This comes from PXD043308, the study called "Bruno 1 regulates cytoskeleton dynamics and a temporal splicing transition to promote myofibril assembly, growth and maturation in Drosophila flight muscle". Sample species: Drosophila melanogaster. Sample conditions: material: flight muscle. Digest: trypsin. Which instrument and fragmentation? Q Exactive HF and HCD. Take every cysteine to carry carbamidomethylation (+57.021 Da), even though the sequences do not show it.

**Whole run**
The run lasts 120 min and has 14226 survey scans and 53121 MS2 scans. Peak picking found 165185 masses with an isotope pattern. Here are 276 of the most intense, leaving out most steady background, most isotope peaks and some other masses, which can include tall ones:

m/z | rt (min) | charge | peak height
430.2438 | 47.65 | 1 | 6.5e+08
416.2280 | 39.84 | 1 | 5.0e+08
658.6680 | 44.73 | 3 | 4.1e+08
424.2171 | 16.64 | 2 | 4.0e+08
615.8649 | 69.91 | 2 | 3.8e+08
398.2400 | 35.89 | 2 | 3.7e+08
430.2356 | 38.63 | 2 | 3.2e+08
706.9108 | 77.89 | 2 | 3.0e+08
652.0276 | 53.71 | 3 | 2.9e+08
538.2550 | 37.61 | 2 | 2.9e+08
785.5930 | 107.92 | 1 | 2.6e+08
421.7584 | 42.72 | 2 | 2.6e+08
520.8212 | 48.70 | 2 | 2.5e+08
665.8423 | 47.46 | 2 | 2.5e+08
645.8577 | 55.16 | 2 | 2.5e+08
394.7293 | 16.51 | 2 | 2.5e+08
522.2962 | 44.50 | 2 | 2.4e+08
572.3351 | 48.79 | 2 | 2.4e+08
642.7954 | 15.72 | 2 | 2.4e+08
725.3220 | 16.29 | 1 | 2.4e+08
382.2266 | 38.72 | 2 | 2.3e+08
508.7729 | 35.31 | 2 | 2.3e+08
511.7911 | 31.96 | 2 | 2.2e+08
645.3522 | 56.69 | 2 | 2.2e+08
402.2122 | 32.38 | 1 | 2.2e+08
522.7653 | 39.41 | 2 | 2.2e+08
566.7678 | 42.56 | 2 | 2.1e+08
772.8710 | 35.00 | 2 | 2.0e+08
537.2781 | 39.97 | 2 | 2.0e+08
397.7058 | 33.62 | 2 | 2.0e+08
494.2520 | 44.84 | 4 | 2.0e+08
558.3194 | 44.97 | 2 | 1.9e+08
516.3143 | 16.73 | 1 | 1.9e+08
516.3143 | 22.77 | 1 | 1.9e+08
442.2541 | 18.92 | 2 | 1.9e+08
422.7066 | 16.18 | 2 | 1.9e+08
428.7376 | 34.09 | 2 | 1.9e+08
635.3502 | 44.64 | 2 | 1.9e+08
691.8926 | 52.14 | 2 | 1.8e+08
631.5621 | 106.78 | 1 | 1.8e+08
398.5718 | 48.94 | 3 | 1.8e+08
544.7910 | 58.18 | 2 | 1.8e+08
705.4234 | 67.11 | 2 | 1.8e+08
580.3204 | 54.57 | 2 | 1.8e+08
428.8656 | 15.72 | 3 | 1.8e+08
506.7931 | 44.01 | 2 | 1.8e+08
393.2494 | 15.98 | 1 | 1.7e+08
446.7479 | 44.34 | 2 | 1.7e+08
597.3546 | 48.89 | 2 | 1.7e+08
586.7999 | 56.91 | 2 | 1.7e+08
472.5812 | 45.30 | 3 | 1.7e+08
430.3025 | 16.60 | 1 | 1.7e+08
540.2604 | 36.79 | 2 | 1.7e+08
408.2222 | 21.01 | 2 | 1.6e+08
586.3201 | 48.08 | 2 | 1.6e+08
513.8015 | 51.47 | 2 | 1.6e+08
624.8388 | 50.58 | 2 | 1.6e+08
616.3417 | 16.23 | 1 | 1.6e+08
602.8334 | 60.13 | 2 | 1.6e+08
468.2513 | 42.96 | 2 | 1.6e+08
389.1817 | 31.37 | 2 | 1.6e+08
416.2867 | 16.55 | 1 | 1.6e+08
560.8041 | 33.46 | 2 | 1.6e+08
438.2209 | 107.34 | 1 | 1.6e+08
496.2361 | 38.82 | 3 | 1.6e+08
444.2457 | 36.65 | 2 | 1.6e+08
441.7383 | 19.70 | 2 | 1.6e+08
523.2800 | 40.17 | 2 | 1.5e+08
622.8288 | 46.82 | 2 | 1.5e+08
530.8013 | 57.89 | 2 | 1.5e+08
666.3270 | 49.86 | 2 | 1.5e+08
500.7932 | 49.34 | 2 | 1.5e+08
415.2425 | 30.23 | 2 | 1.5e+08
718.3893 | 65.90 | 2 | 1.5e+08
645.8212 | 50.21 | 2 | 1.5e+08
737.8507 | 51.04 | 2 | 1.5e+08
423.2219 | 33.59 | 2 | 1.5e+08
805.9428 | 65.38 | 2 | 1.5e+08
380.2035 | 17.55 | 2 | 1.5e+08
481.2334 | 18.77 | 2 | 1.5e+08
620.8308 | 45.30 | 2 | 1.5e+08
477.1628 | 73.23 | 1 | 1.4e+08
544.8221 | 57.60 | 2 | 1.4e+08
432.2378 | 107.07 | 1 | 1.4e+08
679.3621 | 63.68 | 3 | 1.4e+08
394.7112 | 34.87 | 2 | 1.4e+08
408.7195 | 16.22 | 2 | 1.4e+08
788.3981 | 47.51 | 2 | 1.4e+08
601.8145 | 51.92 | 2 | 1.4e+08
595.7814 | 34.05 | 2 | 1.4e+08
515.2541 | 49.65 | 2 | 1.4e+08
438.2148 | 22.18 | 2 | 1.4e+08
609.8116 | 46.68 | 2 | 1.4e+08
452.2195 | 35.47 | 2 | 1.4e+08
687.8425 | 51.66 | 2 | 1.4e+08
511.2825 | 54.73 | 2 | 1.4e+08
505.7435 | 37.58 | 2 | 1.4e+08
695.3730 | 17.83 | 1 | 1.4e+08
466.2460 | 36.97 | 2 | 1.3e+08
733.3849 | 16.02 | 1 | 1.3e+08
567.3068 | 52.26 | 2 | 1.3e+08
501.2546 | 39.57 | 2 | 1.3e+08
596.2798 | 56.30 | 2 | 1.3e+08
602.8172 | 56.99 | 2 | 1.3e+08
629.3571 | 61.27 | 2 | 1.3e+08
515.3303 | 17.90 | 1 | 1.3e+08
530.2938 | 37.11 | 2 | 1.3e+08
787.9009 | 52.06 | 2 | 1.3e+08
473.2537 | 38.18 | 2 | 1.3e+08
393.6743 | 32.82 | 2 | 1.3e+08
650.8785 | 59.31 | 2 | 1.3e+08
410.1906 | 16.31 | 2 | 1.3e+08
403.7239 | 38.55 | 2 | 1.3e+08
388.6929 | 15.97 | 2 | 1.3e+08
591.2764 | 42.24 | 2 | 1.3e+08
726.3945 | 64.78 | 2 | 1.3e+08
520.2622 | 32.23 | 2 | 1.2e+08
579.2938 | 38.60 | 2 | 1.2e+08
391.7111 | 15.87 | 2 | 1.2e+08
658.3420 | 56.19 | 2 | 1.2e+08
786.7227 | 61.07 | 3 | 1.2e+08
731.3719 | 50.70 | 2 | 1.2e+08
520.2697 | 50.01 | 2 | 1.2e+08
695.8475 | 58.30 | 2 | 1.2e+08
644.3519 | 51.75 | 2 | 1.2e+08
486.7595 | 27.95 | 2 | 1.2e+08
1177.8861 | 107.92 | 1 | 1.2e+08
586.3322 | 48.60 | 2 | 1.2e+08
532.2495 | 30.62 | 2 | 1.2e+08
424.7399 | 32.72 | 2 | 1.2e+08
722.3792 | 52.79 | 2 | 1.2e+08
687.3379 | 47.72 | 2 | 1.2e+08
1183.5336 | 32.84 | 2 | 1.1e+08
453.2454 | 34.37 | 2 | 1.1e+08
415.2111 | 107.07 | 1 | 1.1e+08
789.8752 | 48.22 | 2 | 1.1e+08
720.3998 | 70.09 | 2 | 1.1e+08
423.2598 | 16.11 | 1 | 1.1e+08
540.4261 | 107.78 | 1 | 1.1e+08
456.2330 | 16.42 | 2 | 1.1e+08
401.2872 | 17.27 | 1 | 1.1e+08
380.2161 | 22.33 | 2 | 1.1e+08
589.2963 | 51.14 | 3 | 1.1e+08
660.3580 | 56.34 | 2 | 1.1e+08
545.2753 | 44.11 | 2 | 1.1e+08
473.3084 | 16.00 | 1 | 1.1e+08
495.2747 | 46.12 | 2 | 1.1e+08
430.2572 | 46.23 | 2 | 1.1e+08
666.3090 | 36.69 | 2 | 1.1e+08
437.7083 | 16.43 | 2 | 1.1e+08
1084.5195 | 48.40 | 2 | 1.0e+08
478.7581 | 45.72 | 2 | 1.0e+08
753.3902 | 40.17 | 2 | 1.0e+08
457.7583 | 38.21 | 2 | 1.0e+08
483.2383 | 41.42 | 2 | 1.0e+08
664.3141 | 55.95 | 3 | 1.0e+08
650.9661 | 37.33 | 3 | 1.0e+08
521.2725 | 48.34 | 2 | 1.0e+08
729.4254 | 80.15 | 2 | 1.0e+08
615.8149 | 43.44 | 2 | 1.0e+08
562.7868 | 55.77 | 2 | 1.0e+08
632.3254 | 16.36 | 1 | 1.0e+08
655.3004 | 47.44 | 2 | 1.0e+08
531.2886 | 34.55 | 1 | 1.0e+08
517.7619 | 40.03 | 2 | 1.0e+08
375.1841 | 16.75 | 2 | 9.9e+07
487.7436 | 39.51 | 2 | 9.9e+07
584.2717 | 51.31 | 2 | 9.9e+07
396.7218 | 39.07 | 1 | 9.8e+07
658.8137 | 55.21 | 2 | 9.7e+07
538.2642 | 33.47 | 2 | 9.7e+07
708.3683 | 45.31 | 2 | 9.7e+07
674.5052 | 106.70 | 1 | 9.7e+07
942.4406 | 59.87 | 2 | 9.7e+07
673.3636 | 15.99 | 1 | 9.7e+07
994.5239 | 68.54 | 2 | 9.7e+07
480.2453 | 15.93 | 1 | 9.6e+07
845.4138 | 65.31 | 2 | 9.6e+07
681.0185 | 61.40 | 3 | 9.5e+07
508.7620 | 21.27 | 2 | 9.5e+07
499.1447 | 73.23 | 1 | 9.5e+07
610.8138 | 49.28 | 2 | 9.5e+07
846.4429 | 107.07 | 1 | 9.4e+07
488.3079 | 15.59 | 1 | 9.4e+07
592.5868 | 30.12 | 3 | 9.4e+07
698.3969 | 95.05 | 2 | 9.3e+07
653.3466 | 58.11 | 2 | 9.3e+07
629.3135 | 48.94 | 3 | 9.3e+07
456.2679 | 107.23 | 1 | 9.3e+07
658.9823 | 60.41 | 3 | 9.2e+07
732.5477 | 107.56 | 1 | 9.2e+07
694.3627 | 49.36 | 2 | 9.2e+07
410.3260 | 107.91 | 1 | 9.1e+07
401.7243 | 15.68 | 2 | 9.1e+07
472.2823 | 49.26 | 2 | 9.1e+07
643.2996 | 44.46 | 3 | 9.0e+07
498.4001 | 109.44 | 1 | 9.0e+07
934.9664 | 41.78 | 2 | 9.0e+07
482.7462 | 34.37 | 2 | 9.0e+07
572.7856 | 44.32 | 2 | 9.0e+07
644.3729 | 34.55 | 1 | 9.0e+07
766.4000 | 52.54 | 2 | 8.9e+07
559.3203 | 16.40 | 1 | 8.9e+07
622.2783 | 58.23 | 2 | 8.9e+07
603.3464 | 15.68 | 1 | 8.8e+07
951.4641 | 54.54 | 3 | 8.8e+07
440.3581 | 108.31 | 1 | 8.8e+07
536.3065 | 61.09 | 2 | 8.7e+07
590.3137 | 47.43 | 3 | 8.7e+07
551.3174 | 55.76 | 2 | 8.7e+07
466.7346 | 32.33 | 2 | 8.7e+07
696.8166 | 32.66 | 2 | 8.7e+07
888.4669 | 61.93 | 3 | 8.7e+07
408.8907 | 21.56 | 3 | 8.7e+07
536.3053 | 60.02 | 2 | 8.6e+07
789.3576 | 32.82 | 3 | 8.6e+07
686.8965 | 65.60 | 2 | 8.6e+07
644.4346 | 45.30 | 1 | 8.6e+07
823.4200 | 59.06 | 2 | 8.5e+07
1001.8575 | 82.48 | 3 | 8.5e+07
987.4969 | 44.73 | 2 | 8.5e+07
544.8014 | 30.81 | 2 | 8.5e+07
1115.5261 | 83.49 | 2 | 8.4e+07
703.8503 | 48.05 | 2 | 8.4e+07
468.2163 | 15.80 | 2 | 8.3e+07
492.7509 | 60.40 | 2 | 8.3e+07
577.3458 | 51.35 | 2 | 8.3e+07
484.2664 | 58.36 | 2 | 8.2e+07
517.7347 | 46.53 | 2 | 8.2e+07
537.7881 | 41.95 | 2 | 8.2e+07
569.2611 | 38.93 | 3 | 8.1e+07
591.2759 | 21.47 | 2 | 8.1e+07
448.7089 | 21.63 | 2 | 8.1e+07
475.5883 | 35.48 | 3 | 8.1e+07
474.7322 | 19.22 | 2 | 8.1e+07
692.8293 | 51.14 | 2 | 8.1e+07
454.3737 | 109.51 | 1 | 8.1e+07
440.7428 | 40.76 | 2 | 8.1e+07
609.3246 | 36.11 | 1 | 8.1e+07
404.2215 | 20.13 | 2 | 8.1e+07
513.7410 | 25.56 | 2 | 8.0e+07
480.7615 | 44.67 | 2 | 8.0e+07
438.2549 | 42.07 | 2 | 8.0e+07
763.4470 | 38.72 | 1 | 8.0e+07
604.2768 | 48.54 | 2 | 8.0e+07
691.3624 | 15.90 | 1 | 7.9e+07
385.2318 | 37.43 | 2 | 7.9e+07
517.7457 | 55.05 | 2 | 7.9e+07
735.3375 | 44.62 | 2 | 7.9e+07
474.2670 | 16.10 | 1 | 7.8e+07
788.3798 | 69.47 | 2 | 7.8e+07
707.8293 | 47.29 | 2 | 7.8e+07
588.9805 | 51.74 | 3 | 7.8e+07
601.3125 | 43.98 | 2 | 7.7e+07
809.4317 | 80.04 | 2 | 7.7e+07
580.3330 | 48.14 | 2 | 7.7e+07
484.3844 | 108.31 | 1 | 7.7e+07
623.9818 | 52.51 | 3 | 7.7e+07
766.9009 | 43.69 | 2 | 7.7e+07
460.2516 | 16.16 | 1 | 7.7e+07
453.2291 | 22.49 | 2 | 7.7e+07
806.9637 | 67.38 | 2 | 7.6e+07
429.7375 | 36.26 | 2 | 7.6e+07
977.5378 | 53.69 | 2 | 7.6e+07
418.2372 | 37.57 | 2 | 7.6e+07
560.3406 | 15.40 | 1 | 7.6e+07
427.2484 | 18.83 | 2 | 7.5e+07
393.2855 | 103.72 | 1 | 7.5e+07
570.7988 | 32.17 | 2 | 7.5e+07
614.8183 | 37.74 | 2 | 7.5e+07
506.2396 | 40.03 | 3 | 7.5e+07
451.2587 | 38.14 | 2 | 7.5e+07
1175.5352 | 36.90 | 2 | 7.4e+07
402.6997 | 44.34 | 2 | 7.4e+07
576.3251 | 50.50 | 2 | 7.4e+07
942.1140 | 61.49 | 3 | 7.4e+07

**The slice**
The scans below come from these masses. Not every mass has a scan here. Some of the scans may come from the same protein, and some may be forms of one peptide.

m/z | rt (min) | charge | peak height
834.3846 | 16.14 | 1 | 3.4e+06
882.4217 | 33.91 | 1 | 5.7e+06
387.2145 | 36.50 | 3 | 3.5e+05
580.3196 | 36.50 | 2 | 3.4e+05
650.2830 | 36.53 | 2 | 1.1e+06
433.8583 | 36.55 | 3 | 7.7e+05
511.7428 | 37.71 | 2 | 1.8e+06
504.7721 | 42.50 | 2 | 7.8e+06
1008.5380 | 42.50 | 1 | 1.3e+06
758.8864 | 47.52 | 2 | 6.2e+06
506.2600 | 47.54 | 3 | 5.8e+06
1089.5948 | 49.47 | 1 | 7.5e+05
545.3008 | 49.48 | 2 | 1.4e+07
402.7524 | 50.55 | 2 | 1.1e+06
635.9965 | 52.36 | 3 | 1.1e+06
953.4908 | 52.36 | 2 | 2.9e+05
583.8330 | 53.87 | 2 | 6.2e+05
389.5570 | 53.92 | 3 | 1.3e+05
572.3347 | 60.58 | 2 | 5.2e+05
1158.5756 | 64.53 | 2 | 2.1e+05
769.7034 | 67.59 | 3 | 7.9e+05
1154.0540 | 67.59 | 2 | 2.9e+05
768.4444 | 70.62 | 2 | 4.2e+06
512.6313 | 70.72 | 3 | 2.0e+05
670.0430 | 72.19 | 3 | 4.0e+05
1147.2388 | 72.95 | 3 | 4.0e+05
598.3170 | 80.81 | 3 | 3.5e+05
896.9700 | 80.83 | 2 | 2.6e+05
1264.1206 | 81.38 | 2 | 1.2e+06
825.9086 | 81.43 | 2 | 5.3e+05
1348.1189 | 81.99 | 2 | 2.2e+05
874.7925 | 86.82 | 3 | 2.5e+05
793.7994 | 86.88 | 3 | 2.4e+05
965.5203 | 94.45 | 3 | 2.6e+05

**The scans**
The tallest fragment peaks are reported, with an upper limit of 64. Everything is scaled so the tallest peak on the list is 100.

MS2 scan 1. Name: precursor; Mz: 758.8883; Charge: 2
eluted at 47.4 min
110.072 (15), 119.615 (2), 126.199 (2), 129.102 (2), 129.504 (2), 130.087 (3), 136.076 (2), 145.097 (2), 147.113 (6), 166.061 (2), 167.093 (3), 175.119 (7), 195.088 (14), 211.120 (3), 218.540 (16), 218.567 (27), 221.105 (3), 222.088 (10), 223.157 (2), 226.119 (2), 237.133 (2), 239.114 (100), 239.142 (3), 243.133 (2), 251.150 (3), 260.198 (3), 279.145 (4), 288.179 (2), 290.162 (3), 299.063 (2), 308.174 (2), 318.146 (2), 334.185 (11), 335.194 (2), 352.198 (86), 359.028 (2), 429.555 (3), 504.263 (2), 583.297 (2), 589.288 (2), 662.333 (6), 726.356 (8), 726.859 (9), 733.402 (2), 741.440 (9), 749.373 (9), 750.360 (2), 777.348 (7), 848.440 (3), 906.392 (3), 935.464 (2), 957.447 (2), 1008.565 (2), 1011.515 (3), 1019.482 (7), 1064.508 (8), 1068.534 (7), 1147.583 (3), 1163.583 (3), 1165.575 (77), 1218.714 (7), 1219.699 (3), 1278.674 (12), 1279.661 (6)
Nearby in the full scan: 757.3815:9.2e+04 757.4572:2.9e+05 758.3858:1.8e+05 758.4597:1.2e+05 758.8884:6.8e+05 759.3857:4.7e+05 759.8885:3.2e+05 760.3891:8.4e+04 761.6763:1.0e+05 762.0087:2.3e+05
Best match: THLPGYVSSADELK 0.99
Protein: Peroxiredoxin-5 (Prx5, Q960M4)
Matched peaks: y1 (147.113), y2 (260.198), y4 (504.263), y6 (662.333), y7 (749.373), y8 (848.440), y9 (1011.515), y10 (1068.534), y11 (1165.575), y11++ (583.297), y12 (1278.674), b2 (239.114), b3 (352.198), y1-H2O (129.102), y1-NH3 (130.087), y11-H2O (1147.583), b2-H2O (221.105), b3-H2O (334.185), a2 (211.120), parent-NH3++ (750.360), int HL-CO (223.157), int EL (243.133), int HL (251.150), int PGY (318.146), H immonium (110.072), Y immonium (136.076)

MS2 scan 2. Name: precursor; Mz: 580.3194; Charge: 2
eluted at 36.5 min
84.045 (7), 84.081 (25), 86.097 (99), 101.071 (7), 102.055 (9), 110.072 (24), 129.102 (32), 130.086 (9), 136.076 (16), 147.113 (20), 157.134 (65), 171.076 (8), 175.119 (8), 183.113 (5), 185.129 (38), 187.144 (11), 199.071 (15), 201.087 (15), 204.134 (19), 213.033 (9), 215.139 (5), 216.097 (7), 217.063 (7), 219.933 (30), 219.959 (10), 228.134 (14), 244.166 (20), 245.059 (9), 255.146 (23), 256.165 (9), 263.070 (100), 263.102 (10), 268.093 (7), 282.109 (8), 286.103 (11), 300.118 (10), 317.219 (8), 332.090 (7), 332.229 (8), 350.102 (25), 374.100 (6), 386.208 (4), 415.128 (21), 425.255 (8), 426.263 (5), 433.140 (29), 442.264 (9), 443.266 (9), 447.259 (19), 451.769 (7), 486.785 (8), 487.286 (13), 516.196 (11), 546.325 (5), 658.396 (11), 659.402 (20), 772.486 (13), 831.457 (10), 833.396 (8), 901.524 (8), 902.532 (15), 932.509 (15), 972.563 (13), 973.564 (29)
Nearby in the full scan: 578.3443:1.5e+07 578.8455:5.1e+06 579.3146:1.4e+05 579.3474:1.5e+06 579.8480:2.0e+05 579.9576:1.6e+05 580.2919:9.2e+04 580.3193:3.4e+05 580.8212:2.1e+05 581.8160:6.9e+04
Best match: INTGDLVN[Deamidated]GKK 0.95
Protein: Peroxiredoxin-5 (Prx5, Q960M4)
Matched peaks: y1 (147.113), y3 (332.229), y4 (447.259), y5 (546.325), y6 (659.402), y8 (831.457), y9 (932.509), b2 (228.134), b4 (386.208), y1-H2O (129.102), y1-NH3 (130.086), K-NH3 immonium (84.081), L/I immonium (86.097)

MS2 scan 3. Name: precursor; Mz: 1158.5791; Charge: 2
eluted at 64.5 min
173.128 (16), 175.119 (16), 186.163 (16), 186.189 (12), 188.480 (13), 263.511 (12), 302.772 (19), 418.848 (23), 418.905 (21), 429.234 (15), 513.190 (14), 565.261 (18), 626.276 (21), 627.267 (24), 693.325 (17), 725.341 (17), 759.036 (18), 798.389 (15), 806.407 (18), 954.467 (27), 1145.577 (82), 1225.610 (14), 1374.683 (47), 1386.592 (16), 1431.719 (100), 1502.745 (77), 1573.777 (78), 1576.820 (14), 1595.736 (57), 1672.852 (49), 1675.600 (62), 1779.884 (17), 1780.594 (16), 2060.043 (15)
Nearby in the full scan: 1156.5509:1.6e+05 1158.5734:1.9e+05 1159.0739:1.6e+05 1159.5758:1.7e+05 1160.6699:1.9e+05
Best match: ETADNIVAAGGATPLELQADMTK 0.90
Protein: LD44221p (CG11005, Q8SX57)
Matched peaks: y5 (565.261), y6 (693.325), y7 (806.407), y10 (1145.577), y13 (1374.683), y14 (1431.719), y15 (1502.745), y16 (1573.777), y17 (1672.852), b5-H2O (513.190), b6-H2O (626.276), b6-NH3 (627.267), b7-H2O (725.341)

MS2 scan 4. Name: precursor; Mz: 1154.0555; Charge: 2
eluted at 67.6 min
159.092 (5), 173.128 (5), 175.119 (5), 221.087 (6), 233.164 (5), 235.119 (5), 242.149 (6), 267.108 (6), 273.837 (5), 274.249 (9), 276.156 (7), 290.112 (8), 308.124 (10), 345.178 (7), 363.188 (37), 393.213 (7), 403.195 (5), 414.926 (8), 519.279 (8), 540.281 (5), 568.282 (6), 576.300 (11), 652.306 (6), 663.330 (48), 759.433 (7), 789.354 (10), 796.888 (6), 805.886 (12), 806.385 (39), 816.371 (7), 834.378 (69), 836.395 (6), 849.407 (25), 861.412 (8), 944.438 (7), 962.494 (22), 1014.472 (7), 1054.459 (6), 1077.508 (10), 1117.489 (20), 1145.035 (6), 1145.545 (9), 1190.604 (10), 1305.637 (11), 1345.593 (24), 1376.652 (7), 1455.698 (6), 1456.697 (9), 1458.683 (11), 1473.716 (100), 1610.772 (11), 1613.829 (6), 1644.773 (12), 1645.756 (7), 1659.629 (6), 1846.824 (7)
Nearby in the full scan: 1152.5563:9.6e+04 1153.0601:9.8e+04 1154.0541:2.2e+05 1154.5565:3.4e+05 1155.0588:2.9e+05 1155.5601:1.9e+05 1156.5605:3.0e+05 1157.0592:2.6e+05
Best match: YGSIFEHPADIDLWSGGVSEK 0.99
Protein: Curly Su (cysu, Q9VEJ9)
Matched peaks: y2 (276.156), y3 (363.188), y5 (519.279), y6 (576.300), y7 (663.330), y8 (849.407), y9 (962.494), y10 (1077.508), y11 (1190.604), y12 (1305.637), y13 (1376.652), y14 (1473.716), y15 (1610.772), y15++ (805.886), b3 (308.124), b5 (568.282), b7 (834.378), b10 (1117.489), b12 (1345.593), b13 (1458.683), b14 (1644.773), y3-H2O (345.178), y14-H2O (1455.698), y14-NH3 (1456.697), y15-H2O++ (796.888), y16-H2O++ (861.412), b3-H2O (290.112), b4-H2O (403.195), b7-H2O (816.371), a5 (540.281), a7 (806.385), parent-H2O++ (1145.035), parent-NH3++ (1145.545), int HP (235.119), int EH (267.108), W immonium (159.092)

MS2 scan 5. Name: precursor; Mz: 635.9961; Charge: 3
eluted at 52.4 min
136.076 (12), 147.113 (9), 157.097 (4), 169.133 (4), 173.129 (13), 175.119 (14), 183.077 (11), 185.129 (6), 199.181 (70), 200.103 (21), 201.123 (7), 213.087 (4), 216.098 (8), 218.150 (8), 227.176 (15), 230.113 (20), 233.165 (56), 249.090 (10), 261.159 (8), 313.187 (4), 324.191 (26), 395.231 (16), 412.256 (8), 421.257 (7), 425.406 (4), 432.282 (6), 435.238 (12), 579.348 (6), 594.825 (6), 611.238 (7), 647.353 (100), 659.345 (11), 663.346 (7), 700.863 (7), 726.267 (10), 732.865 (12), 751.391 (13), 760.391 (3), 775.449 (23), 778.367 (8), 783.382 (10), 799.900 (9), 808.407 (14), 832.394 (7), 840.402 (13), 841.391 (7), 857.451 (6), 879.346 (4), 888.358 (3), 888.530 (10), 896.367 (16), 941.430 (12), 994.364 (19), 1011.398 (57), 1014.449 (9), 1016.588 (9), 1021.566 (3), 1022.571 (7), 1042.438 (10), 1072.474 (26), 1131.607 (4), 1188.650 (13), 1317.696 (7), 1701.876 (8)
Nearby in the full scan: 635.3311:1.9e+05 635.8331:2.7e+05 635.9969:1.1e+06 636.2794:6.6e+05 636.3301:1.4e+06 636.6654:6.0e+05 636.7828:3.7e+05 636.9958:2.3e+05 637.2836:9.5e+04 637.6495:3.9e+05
Best match: LINTM[Oxidation]EGDQLKPEFVR 0.99
Protein: Glutathione S-transferase D7 (GstD7, Q9VG93)
Matched peaks: y1 (175.119), y3 (421.257), y5 (647.353), y6 (775.449), y7 (888.530), y8 (1016.588), y9 (1131.607), y10 (1188.650), y10++ (594.825), y11 (1317.696), y11++ (659.345), y12++ (732.865), y13++ (783.382), y14++ (840.402), b2 (227.176), y12-CH4SO++ (700.863), y13-CH4SO++ (751.391), y14-CH4SO++ (808.407), b3-NH3 (324.191), a2 (199.181)

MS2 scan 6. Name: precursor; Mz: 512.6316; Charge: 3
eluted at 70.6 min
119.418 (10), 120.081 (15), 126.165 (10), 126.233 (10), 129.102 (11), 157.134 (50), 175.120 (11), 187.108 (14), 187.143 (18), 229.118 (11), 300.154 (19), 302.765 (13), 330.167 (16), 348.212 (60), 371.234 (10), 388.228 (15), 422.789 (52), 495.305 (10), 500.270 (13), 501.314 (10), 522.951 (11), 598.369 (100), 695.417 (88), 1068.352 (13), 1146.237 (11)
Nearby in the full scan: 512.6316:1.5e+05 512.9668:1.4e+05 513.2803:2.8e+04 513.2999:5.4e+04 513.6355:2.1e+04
Best match: ALDVTIDLPPLGGVR 0.99
Protein: Peroxiredoxin-5 (Prx5, Q960M4)
Matched peaks: y1 (175.120), y4 (388.228), y5 (501.314), y6 (598.369), y7 (695.417), y7++ (348.212), b3 (300.154), b5 (500.270), a2 (157.134), int LD (229.118), int TID (330.167)

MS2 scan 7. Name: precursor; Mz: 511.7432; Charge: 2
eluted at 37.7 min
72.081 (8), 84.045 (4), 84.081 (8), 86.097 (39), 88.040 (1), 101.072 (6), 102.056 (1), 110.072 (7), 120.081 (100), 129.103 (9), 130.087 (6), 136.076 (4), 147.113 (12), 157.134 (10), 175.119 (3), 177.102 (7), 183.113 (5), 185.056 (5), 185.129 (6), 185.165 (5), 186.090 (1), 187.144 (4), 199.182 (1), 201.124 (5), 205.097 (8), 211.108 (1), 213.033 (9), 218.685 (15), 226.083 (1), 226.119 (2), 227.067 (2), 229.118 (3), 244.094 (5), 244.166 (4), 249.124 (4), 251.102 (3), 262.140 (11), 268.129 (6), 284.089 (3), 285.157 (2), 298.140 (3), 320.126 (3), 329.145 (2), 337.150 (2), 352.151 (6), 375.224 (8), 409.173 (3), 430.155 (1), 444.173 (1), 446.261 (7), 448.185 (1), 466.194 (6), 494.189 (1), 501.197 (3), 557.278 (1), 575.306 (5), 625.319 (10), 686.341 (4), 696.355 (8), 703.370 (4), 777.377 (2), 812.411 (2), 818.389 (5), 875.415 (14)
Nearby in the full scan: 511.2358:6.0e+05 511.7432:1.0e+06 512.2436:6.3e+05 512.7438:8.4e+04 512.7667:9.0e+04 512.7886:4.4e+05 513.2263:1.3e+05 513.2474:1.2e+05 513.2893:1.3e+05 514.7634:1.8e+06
Best match: FGDQEALDK 0.99
Protein: Glutathione S-transferase D7 (GstD7, Q9VG93)
Matched peaks: y1 (147.113), y2 (262.140), y3 (375.224), y4 (446.261), y5 (575.306), y6 (703.370), y7 (818.389), y8 (875.415), b2 (205.097), b3 (320.126), b4 (448.185), y1-H2O (129.103), y1-NH3 (130.087), y6-NH3 (686.341), a2 (177.102), int AL-CO (157.134), int AL (185.129), int LD-CO (201.124), int LD (229.118), int DQ (244.094), int QEA (329.145), int GDQE (430.155), int DQEA (444.173), E-H2O immonium (84.045), K-NH3 immonium (84.081), L/I immonium (86.097), D immonium (88.040), Q immonium (101.072), E immonium (102.056), F immonium (120.081)

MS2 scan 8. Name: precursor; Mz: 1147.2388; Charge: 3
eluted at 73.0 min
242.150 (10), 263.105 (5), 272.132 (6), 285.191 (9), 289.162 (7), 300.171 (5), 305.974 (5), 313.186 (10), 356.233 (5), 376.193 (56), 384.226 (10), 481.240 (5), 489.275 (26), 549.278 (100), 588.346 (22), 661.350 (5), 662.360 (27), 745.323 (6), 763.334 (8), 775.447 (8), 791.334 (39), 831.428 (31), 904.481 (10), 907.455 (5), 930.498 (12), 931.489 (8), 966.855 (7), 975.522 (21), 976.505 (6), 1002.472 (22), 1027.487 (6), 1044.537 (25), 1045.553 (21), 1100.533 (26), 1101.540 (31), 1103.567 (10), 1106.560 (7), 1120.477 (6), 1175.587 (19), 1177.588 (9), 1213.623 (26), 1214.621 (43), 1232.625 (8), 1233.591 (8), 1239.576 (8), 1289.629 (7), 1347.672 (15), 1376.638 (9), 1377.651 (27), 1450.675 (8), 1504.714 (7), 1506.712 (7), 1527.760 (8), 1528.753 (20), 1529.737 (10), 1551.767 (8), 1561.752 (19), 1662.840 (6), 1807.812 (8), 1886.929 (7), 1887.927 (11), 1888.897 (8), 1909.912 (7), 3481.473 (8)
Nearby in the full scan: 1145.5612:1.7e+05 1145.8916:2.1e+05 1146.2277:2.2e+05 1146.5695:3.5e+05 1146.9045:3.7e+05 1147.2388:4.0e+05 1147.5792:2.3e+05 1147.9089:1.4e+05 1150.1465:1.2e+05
Best match: AAGLANFEEGAVGHINPDLTLDEQAELLPYNR isolated at M+2 0.90
Protein: PDGF- and VEGF-receptor related, isoform J (Pvr, E1JHB7)
Matched peaks: y2 (289.162), y4 (549.278), y5 (662.360), y6 (775.447), y7 (904.481), y8 (975.522), y9 (1103.567), y10 (1232.625), y11 (1347.672), y16 (1886.929), y27++ (1527.760), b4 (313.186), b5 (384.226), b16 (1551.767), y2-NH3 (272.132), y10-H2O (1214.621), b6-NH3 (481.240), a4 (285.191), int AGL (242.150), y16 M+1 (1887.927)

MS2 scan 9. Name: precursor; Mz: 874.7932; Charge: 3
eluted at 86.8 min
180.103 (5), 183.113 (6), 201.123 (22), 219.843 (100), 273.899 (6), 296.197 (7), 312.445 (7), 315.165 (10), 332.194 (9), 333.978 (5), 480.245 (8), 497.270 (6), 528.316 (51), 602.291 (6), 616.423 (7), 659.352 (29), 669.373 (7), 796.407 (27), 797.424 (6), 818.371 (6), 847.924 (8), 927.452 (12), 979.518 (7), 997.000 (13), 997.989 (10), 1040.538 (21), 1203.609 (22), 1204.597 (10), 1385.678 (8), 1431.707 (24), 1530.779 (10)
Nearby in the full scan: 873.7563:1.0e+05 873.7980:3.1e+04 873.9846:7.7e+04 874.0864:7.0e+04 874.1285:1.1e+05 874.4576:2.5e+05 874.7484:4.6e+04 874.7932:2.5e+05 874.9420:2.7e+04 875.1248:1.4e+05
Best match: LSLSNLGLEYVDLYLMHMPVGQK isolated at M+2 0.99
Protein: LD24696p (Ar4, Q7JVH6)
Matched peaks: y3 (332.194), y5 (528.316), y6 (659.352), y7 (796.407), y8 (927.452), y9 (1040.538), y10 (1203.609), y12 (1431.707), y13 (1530.779), y17++ (997.000), b2 (201.123), y3-NH3 (315.165), b2-H2O (183.113), b3-H2O (296.197), b5-H2O (497.270)

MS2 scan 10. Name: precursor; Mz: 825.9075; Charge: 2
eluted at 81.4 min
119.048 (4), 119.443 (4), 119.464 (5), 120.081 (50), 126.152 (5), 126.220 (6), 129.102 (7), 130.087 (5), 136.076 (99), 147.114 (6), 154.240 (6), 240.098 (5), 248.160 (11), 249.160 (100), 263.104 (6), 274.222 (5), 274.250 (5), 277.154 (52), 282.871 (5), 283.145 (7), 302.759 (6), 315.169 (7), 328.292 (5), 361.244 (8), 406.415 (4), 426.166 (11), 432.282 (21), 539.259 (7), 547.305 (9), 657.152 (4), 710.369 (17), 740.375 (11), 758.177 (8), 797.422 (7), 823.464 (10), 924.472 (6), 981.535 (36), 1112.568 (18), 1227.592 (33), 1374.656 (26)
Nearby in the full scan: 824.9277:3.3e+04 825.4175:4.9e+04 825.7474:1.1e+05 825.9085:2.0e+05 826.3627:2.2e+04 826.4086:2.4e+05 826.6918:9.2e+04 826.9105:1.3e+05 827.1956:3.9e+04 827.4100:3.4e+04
Best match: LYFDMGTLYDALTK 0.99
Protein: Glutathione S-transferase D7 (GstD7, Q9VG93)
Matched peaks: y1 (147.114), y2 (248.160), y3 (361.244), y4 (432.282), y5 (547.305), y6 (710.369), y7 (823.464), y9 (981.535), y10 (1112.568), y11 (1227.592), y12 (1374.656), b2 (277.154), b4 (539.259), y1-H2O (129.102), y1-NH3 (130.087), a2 (249.160), int FD (263.104), int YFD (426.166), F immonium (120.081), Y immonium (136.076)

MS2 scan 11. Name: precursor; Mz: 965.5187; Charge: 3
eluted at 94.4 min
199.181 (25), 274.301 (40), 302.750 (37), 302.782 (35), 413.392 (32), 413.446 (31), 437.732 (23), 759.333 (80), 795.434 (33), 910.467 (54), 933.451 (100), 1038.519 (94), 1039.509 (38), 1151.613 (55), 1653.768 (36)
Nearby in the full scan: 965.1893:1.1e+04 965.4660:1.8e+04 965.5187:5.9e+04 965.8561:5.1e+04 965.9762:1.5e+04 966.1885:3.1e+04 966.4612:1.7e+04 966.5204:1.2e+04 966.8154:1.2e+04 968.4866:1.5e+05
Best match: ILSTELSTMLQVLNAQLQDSGTYVLR isolated at M+1 0.60
Protein: PDGF- and VEGF-receptor related, isoform J (Pvr, E1JHB7), if the peptide is right
Matched peaks: y7 (795.434), y8 (910.467), y9 (1038.519), y10 (1151.613), a2 (199.181)

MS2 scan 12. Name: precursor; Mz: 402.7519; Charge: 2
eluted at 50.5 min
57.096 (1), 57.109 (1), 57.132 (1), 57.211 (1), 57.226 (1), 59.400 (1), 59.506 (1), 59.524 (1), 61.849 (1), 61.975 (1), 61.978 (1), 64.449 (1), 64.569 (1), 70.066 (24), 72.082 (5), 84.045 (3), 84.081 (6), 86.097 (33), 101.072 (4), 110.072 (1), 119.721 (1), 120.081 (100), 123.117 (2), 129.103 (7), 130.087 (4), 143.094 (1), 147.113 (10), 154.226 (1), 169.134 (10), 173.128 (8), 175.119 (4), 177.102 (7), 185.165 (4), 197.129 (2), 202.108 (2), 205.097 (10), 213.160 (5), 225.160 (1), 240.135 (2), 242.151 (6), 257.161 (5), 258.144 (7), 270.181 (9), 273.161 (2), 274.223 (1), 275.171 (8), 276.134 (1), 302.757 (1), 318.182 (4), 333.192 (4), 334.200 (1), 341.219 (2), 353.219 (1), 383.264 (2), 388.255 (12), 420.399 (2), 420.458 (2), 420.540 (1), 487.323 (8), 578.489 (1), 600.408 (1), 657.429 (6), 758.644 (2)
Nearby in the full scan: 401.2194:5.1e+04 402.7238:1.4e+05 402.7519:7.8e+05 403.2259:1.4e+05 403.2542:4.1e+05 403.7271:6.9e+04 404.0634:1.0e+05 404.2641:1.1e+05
Best match: FGLVLQK 0.99
Protein: Curly Su (cysu, Q9VEJ9)
Matched peaks: y1 (147.113), y2 (275.171), y3 (388.255), y4 (487.323), y5 (600.408), y6 (657.429), b2 (205.097), b3 (318.182), y1-H2O (129.103), y1-NH3 (130.087), y2-H2O (257.161), y2-NH3 (258.144), a2 (177.102), int LV-CO (185.165), int LV (213.160), int LQ (242.151), int GLV (270.181), int VLQ (341.219), int GLVL (383.264), V immonium (72.082), Q-NH3 immonium (84.045), K-NH3 immonium (84.081), L/I immonium (86.097), Q immonium (101.072), F immonium (120.081)

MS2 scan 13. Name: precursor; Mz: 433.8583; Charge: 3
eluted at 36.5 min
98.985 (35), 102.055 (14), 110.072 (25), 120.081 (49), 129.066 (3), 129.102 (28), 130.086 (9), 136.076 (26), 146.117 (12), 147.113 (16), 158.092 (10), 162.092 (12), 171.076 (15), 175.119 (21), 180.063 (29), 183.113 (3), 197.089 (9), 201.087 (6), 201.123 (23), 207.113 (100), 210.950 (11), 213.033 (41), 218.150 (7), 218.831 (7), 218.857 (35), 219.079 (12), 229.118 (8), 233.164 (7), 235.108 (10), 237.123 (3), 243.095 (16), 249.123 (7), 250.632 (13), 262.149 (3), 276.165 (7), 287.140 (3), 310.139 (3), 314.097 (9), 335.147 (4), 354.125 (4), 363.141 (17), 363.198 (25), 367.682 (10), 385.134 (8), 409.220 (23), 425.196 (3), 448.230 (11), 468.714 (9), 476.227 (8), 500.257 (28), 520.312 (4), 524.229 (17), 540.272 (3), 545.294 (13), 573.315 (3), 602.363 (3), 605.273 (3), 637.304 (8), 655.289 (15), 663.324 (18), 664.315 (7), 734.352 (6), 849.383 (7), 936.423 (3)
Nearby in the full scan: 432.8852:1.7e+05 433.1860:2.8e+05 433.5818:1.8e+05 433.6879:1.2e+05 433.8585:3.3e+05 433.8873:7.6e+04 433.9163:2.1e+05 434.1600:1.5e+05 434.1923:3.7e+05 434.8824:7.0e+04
Best match: SFESDAYHSTR 0.99
Protein: LD24696p (Ar4, Q7JVH6)
Matched peaks: y1 (175.119), y2 (276.165), y3 (363.198), y4 (500.257), y4++ (250.632), y5 (663.324), y6 (734.352), y6++ (367.682), y7 (849.383), y7++ (425.196), y8 (936.423), y8++ (468.714), b2 (235.108), y1-NH3 (158.092), y9-H2O++ (524.229), a2 (207.113), E immonium (102.055), H immonium (110.072), F immonium (120.081), Y immonium (136.076)

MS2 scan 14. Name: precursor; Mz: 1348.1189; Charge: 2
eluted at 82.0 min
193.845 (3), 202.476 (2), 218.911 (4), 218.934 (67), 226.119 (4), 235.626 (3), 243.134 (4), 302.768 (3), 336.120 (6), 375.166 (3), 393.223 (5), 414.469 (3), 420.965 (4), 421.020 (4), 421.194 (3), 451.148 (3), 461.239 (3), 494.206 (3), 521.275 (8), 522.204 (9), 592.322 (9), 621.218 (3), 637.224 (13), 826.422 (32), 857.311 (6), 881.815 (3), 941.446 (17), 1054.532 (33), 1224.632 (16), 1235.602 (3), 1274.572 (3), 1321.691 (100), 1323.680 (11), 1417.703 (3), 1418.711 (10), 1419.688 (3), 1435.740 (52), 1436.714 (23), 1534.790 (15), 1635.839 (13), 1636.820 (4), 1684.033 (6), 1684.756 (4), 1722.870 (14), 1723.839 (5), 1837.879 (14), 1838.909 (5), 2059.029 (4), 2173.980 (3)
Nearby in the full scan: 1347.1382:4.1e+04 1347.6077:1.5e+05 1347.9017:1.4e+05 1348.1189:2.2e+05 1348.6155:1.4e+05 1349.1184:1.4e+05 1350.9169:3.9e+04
Best match: DGYWDGYDSTVNPGIIDSFAGAAFR isolated at M+1 0.99
Protein: Curly Su (cysu, Q9VEJ9)
Matched peaks: y3 (393.223), y5 (521.275), y6 (592.322), y8 (826.422), y9 (941.446), y10 (1054.532), y12 (1224.632), y13 (1321.691), y14 (1435.740), y15 (1534.790), y16 (1635.839), y17 (1722.870), y18 (1837.879), b3 (336.120), b4 (522.204), b5 (637.224), b7 (857.311), y14-H2O (1417.703), y14-NH3 (1418.711), a4 (494.206), int DGYD (451.148)

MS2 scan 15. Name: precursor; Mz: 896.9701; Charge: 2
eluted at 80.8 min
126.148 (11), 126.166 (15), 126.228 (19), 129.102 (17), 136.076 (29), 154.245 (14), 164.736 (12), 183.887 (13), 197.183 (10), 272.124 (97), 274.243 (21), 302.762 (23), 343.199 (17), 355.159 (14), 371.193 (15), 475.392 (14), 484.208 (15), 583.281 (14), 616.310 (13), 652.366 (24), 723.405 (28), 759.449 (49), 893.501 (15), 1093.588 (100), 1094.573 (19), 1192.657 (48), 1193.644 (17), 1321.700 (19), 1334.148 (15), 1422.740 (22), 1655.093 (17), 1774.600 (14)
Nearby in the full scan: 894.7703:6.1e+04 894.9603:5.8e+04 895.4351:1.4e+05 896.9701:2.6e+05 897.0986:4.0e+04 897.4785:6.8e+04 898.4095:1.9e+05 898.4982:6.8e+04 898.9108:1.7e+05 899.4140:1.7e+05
Best match: VGDVTEVAEAVAFLASSK 0.90
Protein: RH05486p (CG3699, Q5BII6)
Matched peaks: y6 (652.366), y7 (723.405), y9 (893.501), y11 (1093.588), y12 (1192.657), y13 (1321.700), y14 (1422.740), b3 (272.124), b4 (371.193), a2 (129.102), a4 (343.199)

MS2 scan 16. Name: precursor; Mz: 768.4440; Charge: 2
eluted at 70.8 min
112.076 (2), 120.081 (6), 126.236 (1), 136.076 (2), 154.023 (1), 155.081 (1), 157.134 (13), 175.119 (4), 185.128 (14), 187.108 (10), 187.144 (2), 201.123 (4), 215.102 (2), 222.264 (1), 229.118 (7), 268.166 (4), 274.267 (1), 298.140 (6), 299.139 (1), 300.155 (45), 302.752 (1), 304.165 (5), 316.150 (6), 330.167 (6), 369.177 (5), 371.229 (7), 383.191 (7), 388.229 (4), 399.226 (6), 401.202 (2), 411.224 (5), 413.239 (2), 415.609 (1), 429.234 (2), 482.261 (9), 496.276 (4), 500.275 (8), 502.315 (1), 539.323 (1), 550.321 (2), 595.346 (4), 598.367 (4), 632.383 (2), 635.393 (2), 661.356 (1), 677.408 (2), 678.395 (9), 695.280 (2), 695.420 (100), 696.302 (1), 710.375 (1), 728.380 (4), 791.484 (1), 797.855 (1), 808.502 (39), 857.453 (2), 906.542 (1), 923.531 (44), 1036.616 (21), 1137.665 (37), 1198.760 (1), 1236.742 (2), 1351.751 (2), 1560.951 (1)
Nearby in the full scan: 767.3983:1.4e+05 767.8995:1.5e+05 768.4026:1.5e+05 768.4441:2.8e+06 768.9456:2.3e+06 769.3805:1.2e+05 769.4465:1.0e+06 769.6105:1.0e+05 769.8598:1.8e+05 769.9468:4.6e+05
The same neutral mass as scan 6, at another charge and at about the same time. The peaks in common include that scan's b3, b5, y1, y4, y6 and y7.
Best match: ALDVTIDLPPLGGVR 0.99
Protein: Peroxiredoxin-5 (Prx5, Q960M4)
Matched peaks: y1 (175.119), y4 (388.229), y6 (598.367), y7 (695.420), y8 (808.502), y9 (923.531), y10 (1036.616), y11 (1137.665), y12 (1236.742), y13 (1351.751), b2 (185.128), b3 (300.155), b4 (399.226), b5 (500.275), b7 (728.380), y7-NH3 (678.395), y8-NH3 (791.484), b5-H2O (482.261), b6-H2O (595.346), b7-H2O (710.375), a2 (157.134), a4 (371.229), int DV-CO (187.108), int VT (201.123), int DV (215.102), int LD (229.118), int PLG (268.166), int DVT-H2O (298.140), int DVT (316.150), int TID (330.167), int LDVT (429.234)

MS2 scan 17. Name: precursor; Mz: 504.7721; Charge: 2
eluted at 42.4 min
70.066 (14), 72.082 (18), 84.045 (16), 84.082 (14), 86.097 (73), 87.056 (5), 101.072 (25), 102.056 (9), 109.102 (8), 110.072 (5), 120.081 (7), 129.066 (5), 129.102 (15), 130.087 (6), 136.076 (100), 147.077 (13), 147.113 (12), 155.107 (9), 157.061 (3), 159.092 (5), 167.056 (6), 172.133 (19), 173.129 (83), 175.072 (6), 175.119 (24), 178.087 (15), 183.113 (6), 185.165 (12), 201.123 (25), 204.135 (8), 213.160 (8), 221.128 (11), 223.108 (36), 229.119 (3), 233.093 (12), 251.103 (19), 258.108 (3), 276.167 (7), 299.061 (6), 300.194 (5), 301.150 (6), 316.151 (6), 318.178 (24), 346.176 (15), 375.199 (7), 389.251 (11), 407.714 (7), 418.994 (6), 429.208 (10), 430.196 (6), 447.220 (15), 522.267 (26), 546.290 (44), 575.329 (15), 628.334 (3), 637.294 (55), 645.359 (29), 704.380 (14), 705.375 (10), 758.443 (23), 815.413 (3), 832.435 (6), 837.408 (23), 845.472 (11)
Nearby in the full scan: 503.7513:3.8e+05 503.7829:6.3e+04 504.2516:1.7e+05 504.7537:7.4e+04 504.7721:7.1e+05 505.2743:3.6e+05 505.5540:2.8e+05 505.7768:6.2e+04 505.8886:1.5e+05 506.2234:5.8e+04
Best match: YSLVVENGK 0.99
Protein: Peroxiredoxin-5 (Prx5, Q960M4)
Matched peaks: y1 (147.113), y2 (204.135), y3 (318.178), y4 (447.220), y5 (546.290), y6 (645.359), y7 (758.443), y8 (845.472), b2 (251.103), y1-H2O (129.102), y1-NH3 (130.087), y3-NH3 (301.150), y4-H2O (429.208), y4-NH3 (430.196), y6-NH3 (628.334), b2-H2O (233.093), b3-H2O (346.176), a2 (223.108), int SL-CO (173.129), int SL-H2O (183.113), int LV-CO (185.165), int SL (201.123), int LV (213.160), int VE (229.119), int SLV (300.194), V immonium (72.082), E-H2O immonium (84.045), K-NH3 immonium (84.082), L/I immonium (86.097), N immonium (87.056), E immonium (102.056), Y immonium (136.076)

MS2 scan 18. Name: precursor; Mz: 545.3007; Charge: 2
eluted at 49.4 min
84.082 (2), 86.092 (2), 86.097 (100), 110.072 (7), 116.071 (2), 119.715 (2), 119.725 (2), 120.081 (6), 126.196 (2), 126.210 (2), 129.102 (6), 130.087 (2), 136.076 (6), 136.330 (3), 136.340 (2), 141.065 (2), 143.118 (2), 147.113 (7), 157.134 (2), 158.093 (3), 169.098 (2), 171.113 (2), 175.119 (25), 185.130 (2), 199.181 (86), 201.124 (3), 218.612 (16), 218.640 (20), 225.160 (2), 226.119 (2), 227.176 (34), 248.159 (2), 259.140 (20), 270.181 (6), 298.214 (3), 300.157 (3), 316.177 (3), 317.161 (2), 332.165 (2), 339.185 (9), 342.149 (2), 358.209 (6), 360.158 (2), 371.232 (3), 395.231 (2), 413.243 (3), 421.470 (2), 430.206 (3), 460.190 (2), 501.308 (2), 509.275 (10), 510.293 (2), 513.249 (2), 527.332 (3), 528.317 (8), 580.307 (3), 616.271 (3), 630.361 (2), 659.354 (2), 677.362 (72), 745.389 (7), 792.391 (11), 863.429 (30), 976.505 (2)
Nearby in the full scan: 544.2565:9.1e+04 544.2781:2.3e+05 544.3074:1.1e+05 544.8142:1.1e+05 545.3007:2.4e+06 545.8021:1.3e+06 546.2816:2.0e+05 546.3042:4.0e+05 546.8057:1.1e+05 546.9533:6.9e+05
Best match: LLADPAGGFTK 0.99
Protein: Peroxiredoxin-5 (Prx5, Q960M4)
Matched peaks: y1 (147.113), y2 (248.159), y3 (395.231), y5 (509.275), y6 (580.307), y7 (677.362), y7++ (339.185), y8 (792.391), y9 (863.429), y10 (976.505), b2 (227.176), b3 (298.214), b4 (413.243), b5 (510.293), y1-H2O (129.102), y1-NH3 (130.087), y7-H2O (659.354), a2 (199.181), int LA-CO (157.134), int PA (169.098), int LA (185.130), int PAG (226.119), int LAD (300.157), int PAGGF (430.206), K-NH3 immonium (84.082), L/I immonium (86.097), F immonium (120.081)

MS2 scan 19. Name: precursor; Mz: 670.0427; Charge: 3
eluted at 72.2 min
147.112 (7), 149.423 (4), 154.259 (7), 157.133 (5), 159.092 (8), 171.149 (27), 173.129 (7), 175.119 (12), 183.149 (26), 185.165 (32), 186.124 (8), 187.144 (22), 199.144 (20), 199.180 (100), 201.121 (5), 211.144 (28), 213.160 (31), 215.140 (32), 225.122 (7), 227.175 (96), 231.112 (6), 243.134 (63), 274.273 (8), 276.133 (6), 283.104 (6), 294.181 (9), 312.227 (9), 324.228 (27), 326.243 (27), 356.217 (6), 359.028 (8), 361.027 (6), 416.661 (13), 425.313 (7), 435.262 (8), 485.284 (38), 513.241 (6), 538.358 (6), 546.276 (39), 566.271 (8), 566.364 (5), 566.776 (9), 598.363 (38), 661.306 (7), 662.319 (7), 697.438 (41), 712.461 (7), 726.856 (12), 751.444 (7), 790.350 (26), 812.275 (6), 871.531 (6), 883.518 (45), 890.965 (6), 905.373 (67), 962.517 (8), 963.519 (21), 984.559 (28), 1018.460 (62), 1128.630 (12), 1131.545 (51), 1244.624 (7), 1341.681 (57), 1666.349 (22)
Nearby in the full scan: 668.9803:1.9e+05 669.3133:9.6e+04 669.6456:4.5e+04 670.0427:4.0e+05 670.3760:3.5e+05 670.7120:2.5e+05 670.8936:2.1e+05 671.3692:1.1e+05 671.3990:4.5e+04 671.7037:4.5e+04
Best match: ILVVIEPLLIDEDHYAR 0.99
Protein: Splicing factor 3B subunit 1 (Sf3b1, Q9VPR5)
Matched peaks: y1 (175.119), y4 (546.276), y5 (661.306), y6 (790.350), y7 (905.373), y8 (1018.460), y9 (1131.545), y9++ (566.271), y10 (1244.624), y11 (1341.681), b2 (227.175), b3 (326.243), b4 (425.313), y12-H2O++ (726.856), a2 (199.180), int VV-CO (171.149), int PL-CO (183.149), int LV-CO (185.165), int VV (199.144), int PL (211.144), int LV (213.160), int LVV (312.227), int PLL (324.228), y9++ M+1 (566.776)
Probably co-isolated: LELTWVLPNVR/2 at m/z 670.39, with b2 (243.134), b3 (356.217), y4 (485.284), y5 (598.363), y6 (697.438), y7 (883.518), y8 (984.559)

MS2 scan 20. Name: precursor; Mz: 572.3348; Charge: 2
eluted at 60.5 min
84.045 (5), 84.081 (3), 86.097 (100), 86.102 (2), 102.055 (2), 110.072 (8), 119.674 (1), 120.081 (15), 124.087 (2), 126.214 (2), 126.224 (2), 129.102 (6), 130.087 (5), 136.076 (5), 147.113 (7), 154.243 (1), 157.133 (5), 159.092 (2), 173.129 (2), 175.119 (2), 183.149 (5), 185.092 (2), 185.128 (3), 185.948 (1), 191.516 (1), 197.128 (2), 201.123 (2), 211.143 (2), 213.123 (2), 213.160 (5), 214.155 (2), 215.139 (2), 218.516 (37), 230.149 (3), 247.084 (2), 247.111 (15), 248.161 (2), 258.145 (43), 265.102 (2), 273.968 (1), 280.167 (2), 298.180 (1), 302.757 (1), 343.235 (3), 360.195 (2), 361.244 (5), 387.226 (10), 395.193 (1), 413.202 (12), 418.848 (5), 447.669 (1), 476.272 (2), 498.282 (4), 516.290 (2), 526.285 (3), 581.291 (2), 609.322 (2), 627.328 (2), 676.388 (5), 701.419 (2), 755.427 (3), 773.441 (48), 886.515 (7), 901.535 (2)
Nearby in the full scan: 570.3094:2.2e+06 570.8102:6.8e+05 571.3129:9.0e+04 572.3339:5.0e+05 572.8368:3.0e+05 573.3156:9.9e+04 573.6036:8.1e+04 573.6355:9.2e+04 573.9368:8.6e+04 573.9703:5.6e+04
Best match: SGIIPSIDLTK 0.99
Protein: Curly Su (cysu, Q9VEJ9)
Matched peaks: y1 (147.113), y2 (248.161), y3 (361.244), y4 (476.272), y6 (676.388), y7 (773.441), y7++ (387.226), b3 (258.145), y1-H2O (129.102), y1-NH3 (130.087), y3-H2O (343.235), y7-H2O (755.427), a3 (230.149), int SI-CO (173.129), int IP-CO (183.149), int PS (185.092), int LT-H2O (197.128), int SI (201.123), int IP (211.143), int LT (215.139), int PSID (413.202), int PSIDL (526.285), K-NH3 immonium (84.081), L/I immonium (86.097)

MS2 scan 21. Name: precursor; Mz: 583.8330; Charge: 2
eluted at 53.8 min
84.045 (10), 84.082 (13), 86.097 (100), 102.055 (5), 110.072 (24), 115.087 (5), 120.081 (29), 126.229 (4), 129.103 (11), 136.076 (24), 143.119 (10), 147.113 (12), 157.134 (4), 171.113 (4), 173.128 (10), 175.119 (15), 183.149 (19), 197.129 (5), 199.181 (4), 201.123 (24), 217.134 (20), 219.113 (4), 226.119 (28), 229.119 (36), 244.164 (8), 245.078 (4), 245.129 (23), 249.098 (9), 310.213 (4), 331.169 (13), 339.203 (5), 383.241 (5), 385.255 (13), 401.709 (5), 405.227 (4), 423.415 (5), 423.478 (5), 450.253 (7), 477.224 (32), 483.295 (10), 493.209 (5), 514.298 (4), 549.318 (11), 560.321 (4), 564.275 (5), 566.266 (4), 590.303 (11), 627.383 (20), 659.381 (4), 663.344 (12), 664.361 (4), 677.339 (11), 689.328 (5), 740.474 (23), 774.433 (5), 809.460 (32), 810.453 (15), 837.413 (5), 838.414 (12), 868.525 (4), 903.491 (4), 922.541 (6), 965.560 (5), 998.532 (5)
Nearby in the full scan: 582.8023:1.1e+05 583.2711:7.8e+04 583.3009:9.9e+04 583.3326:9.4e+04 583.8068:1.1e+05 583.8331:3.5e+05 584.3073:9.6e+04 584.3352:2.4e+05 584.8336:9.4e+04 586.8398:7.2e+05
Best match: FPLPSLEHVK 0.90
Protein: ATP synthase subunit C lysine N-methyltransferase (mat1, Q9VDC8)
Matched peaks: y1 (147.113), y3 (383.241), y7 (809.460), y7++ (405.227), y8 (922.541), b2 (245.129), y1-H2O (129.103), a2 (217.134), int PSLEH (564.275), int PSLEHV (663.344), E-H2O immonium (84.045), K-NH3 immonium (84.082), L/I immonium (86.097), E immonium (102.055), H immonium (110.072), F immonium (120.081)

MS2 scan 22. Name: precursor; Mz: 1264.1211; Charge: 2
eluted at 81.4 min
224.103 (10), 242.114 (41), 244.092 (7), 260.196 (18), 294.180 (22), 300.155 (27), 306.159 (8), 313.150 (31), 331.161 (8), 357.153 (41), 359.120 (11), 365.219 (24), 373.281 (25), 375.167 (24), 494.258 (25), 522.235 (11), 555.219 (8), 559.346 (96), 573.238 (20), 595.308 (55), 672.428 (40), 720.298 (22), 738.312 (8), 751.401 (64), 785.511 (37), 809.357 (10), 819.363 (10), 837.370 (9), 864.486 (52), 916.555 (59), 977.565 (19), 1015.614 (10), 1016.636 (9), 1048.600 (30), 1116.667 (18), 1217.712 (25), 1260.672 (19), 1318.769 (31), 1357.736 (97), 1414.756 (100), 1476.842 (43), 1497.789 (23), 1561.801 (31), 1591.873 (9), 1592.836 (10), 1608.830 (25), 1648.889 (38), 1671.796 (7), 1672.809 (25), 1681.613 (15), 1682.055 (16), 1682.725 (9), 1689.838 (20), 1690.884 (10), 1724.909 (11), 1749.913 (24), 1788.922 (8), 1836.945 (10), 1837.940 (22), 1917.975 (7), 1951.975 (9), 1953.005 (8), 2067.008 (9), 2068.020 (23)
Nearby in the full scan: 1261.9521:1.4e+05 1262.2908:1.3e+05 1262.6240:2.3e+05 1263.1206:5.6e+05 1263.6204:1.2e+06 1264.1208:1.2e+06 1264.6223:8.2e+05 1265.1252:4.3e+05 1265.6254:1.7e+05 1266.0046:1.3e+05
Best match: no reliable match

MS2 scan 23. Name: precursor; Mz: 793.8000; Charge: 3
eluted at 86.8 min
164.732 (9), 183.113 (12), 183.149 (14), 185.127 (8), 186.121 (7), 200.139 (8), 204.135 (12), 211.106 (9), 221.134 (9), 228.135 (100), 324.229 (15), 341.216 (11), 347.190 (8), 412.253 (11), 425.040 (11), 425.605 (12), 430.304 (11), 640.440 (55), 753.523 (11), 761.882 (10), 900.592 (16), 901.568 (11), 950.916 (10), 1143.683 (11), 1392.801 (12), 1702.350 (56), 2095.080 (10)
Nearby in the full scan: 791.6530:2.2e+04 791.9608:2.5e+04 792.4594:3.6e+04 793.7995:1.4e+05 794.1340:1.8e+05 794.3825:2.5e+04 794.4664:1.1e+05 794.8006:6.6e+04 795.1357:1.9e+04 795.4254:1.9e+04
Best match: INIAIVQHVTFNEFLPILLGK 0.90
Protein: Curly Su (cysu, Q9VEJ9)
Matched peaks: y2 (204.135), y4 (430.304), y6 (640.440), y7 (753.523), y8 (900.592), y10 (1143.683), b2 (228.135), b3 (341.216), b4 (412.253), b2-NH3 (211.106), a2 (200.139), int IA (185.127), int LPI (324.229)

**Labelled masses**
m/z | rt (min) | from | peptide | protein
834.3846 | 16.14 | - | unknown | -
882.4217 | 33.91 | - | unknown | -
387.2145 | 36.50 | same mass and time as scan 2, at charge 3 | INTGDLVN[Deamidated]GKK | Prx5
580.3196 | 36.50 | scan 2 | INTGDLVN[Deamidated]GKK | Prx5
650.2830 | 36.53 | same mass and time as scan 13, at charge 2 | SFESDAYHSTR | Ar4
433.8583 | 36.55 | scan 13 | SFESDAYHSTR | Ar4
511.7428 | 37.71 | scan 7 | FGDQEALDK | GstD7
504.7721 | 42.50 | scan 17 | YSLVVENGK | Prx5
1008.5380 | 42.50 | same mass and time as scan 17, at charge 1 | YSLVVENGK | Prx5
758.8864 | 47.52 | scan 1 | THLPGYVSSADELK | Prx5
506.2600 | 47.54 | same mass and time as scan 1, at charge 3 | THLPGYVSSADELK | Prx5
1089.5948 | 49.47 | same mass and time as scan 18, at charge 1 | LLADPAGGFTK | Prx5
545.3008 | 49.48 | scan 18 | LLADPAGGFTK | Prx5
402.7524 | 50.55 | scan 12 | FGLVLQK | cysu
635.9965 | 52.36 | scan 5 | LINTM[Oxidation]EGDQLKPEFVR | GstD7
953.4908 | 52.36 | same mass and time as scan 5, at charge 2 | LINTM[Oxidation]EGDQLKPEFVR | GstD7
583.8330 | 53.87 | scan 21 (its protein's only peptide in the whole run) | FPLPSLEHVK | mat1 (rests on one peptide)
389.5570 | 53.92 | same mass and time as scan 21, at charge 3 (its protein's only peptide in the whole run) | FPLPSLEHVK | mat1 (rests on one peptide)
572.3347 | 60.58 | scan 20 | SGIIPSIDLTK | cysu
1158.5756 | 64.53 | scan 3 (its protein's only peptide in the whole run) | ETADNIVAAGGATPLELQADMTK | LD44221p (Q8SX57) (rests on one peptide)
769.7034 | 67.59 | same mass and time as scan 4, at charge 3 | YGSIFEHPADIDLWSGGVSEK | cysu
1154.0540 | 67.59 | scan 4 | YGSIFEHPADIDLWSGGVSEK | cysu
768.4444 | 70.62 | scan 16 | ALDVTIDLPPLGGVR | Prx5
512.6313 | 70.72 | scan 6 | ALDVTIDLPPLGGVR | Prx5
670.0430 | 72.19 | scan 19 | ILVVIEPLLIDEDHYAR | Sf3b1
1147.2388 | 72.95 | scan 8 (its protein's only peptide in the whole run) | AAGLANFEEGAVGHINPDLTLDEQAELLPYNR isolated at M+2 | Pvr (rests on one peptide)
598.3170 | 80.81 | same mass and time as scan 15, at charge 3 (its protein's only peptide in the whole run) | VGDVTEVAEAVAFLASSK | RH05486p (Q5BII6) (rests on one peptide)
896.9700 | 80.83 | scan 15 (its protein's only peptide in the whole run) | VGDVTEVAEAVAFLASSK | RH05486p (Q5BII6) (rests on one peptide)
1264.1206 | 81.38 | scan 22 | unknown | -
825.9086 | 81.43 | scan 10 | LYFDMGTLYDALTK | GstD7
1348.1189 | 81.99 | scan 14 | DGYWDGYDSTVNPGIIDSFAGAAFR isolated at M+1 | cysu
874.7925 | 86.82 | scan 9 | LSLSNLGLEYVDLYLMHMPVGQK isolated at M+2 | Ar4
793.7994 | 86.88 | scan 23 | INIAIVQHVTFNEFLPILLGK | cysu
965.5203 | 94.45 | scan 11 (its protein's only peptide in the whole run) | ILSTELSTMLQVLNAQLQDSGTYVLR isolated at M+1 (uncertain) | Pvr, if the peptide is right (rests on one peptide)

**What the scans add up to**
- Scans 1, 2, 6, 16, 17 and 18: 5 peptides of Peroxiredoxin-5 (Prx5, Q960M4). These scans cover residues 55-65, 82-95, 129-154 and 158-166 of its 190 residues.
- Scans 4, 12, 14, 20 and 23: 5 peptides of Curly Su (cysu, Q9VEJ9). These scans cover residues 425-445, 451-482, 608-628 and 714-724 of its 753 residues.
- Scans 5, 7 and 10: 3 peptides of Glutathione S-transferase D7 (GstD7, Q9VG93). These scans cover residues 33-48, 101-114 and 125-133 of its 224 residues.
- Scans 9 and 13: 2 peptides of LD24696p (Ar4, Q7JVH6). These scans cover residues 26-36 and 98-120 of its 311 residues.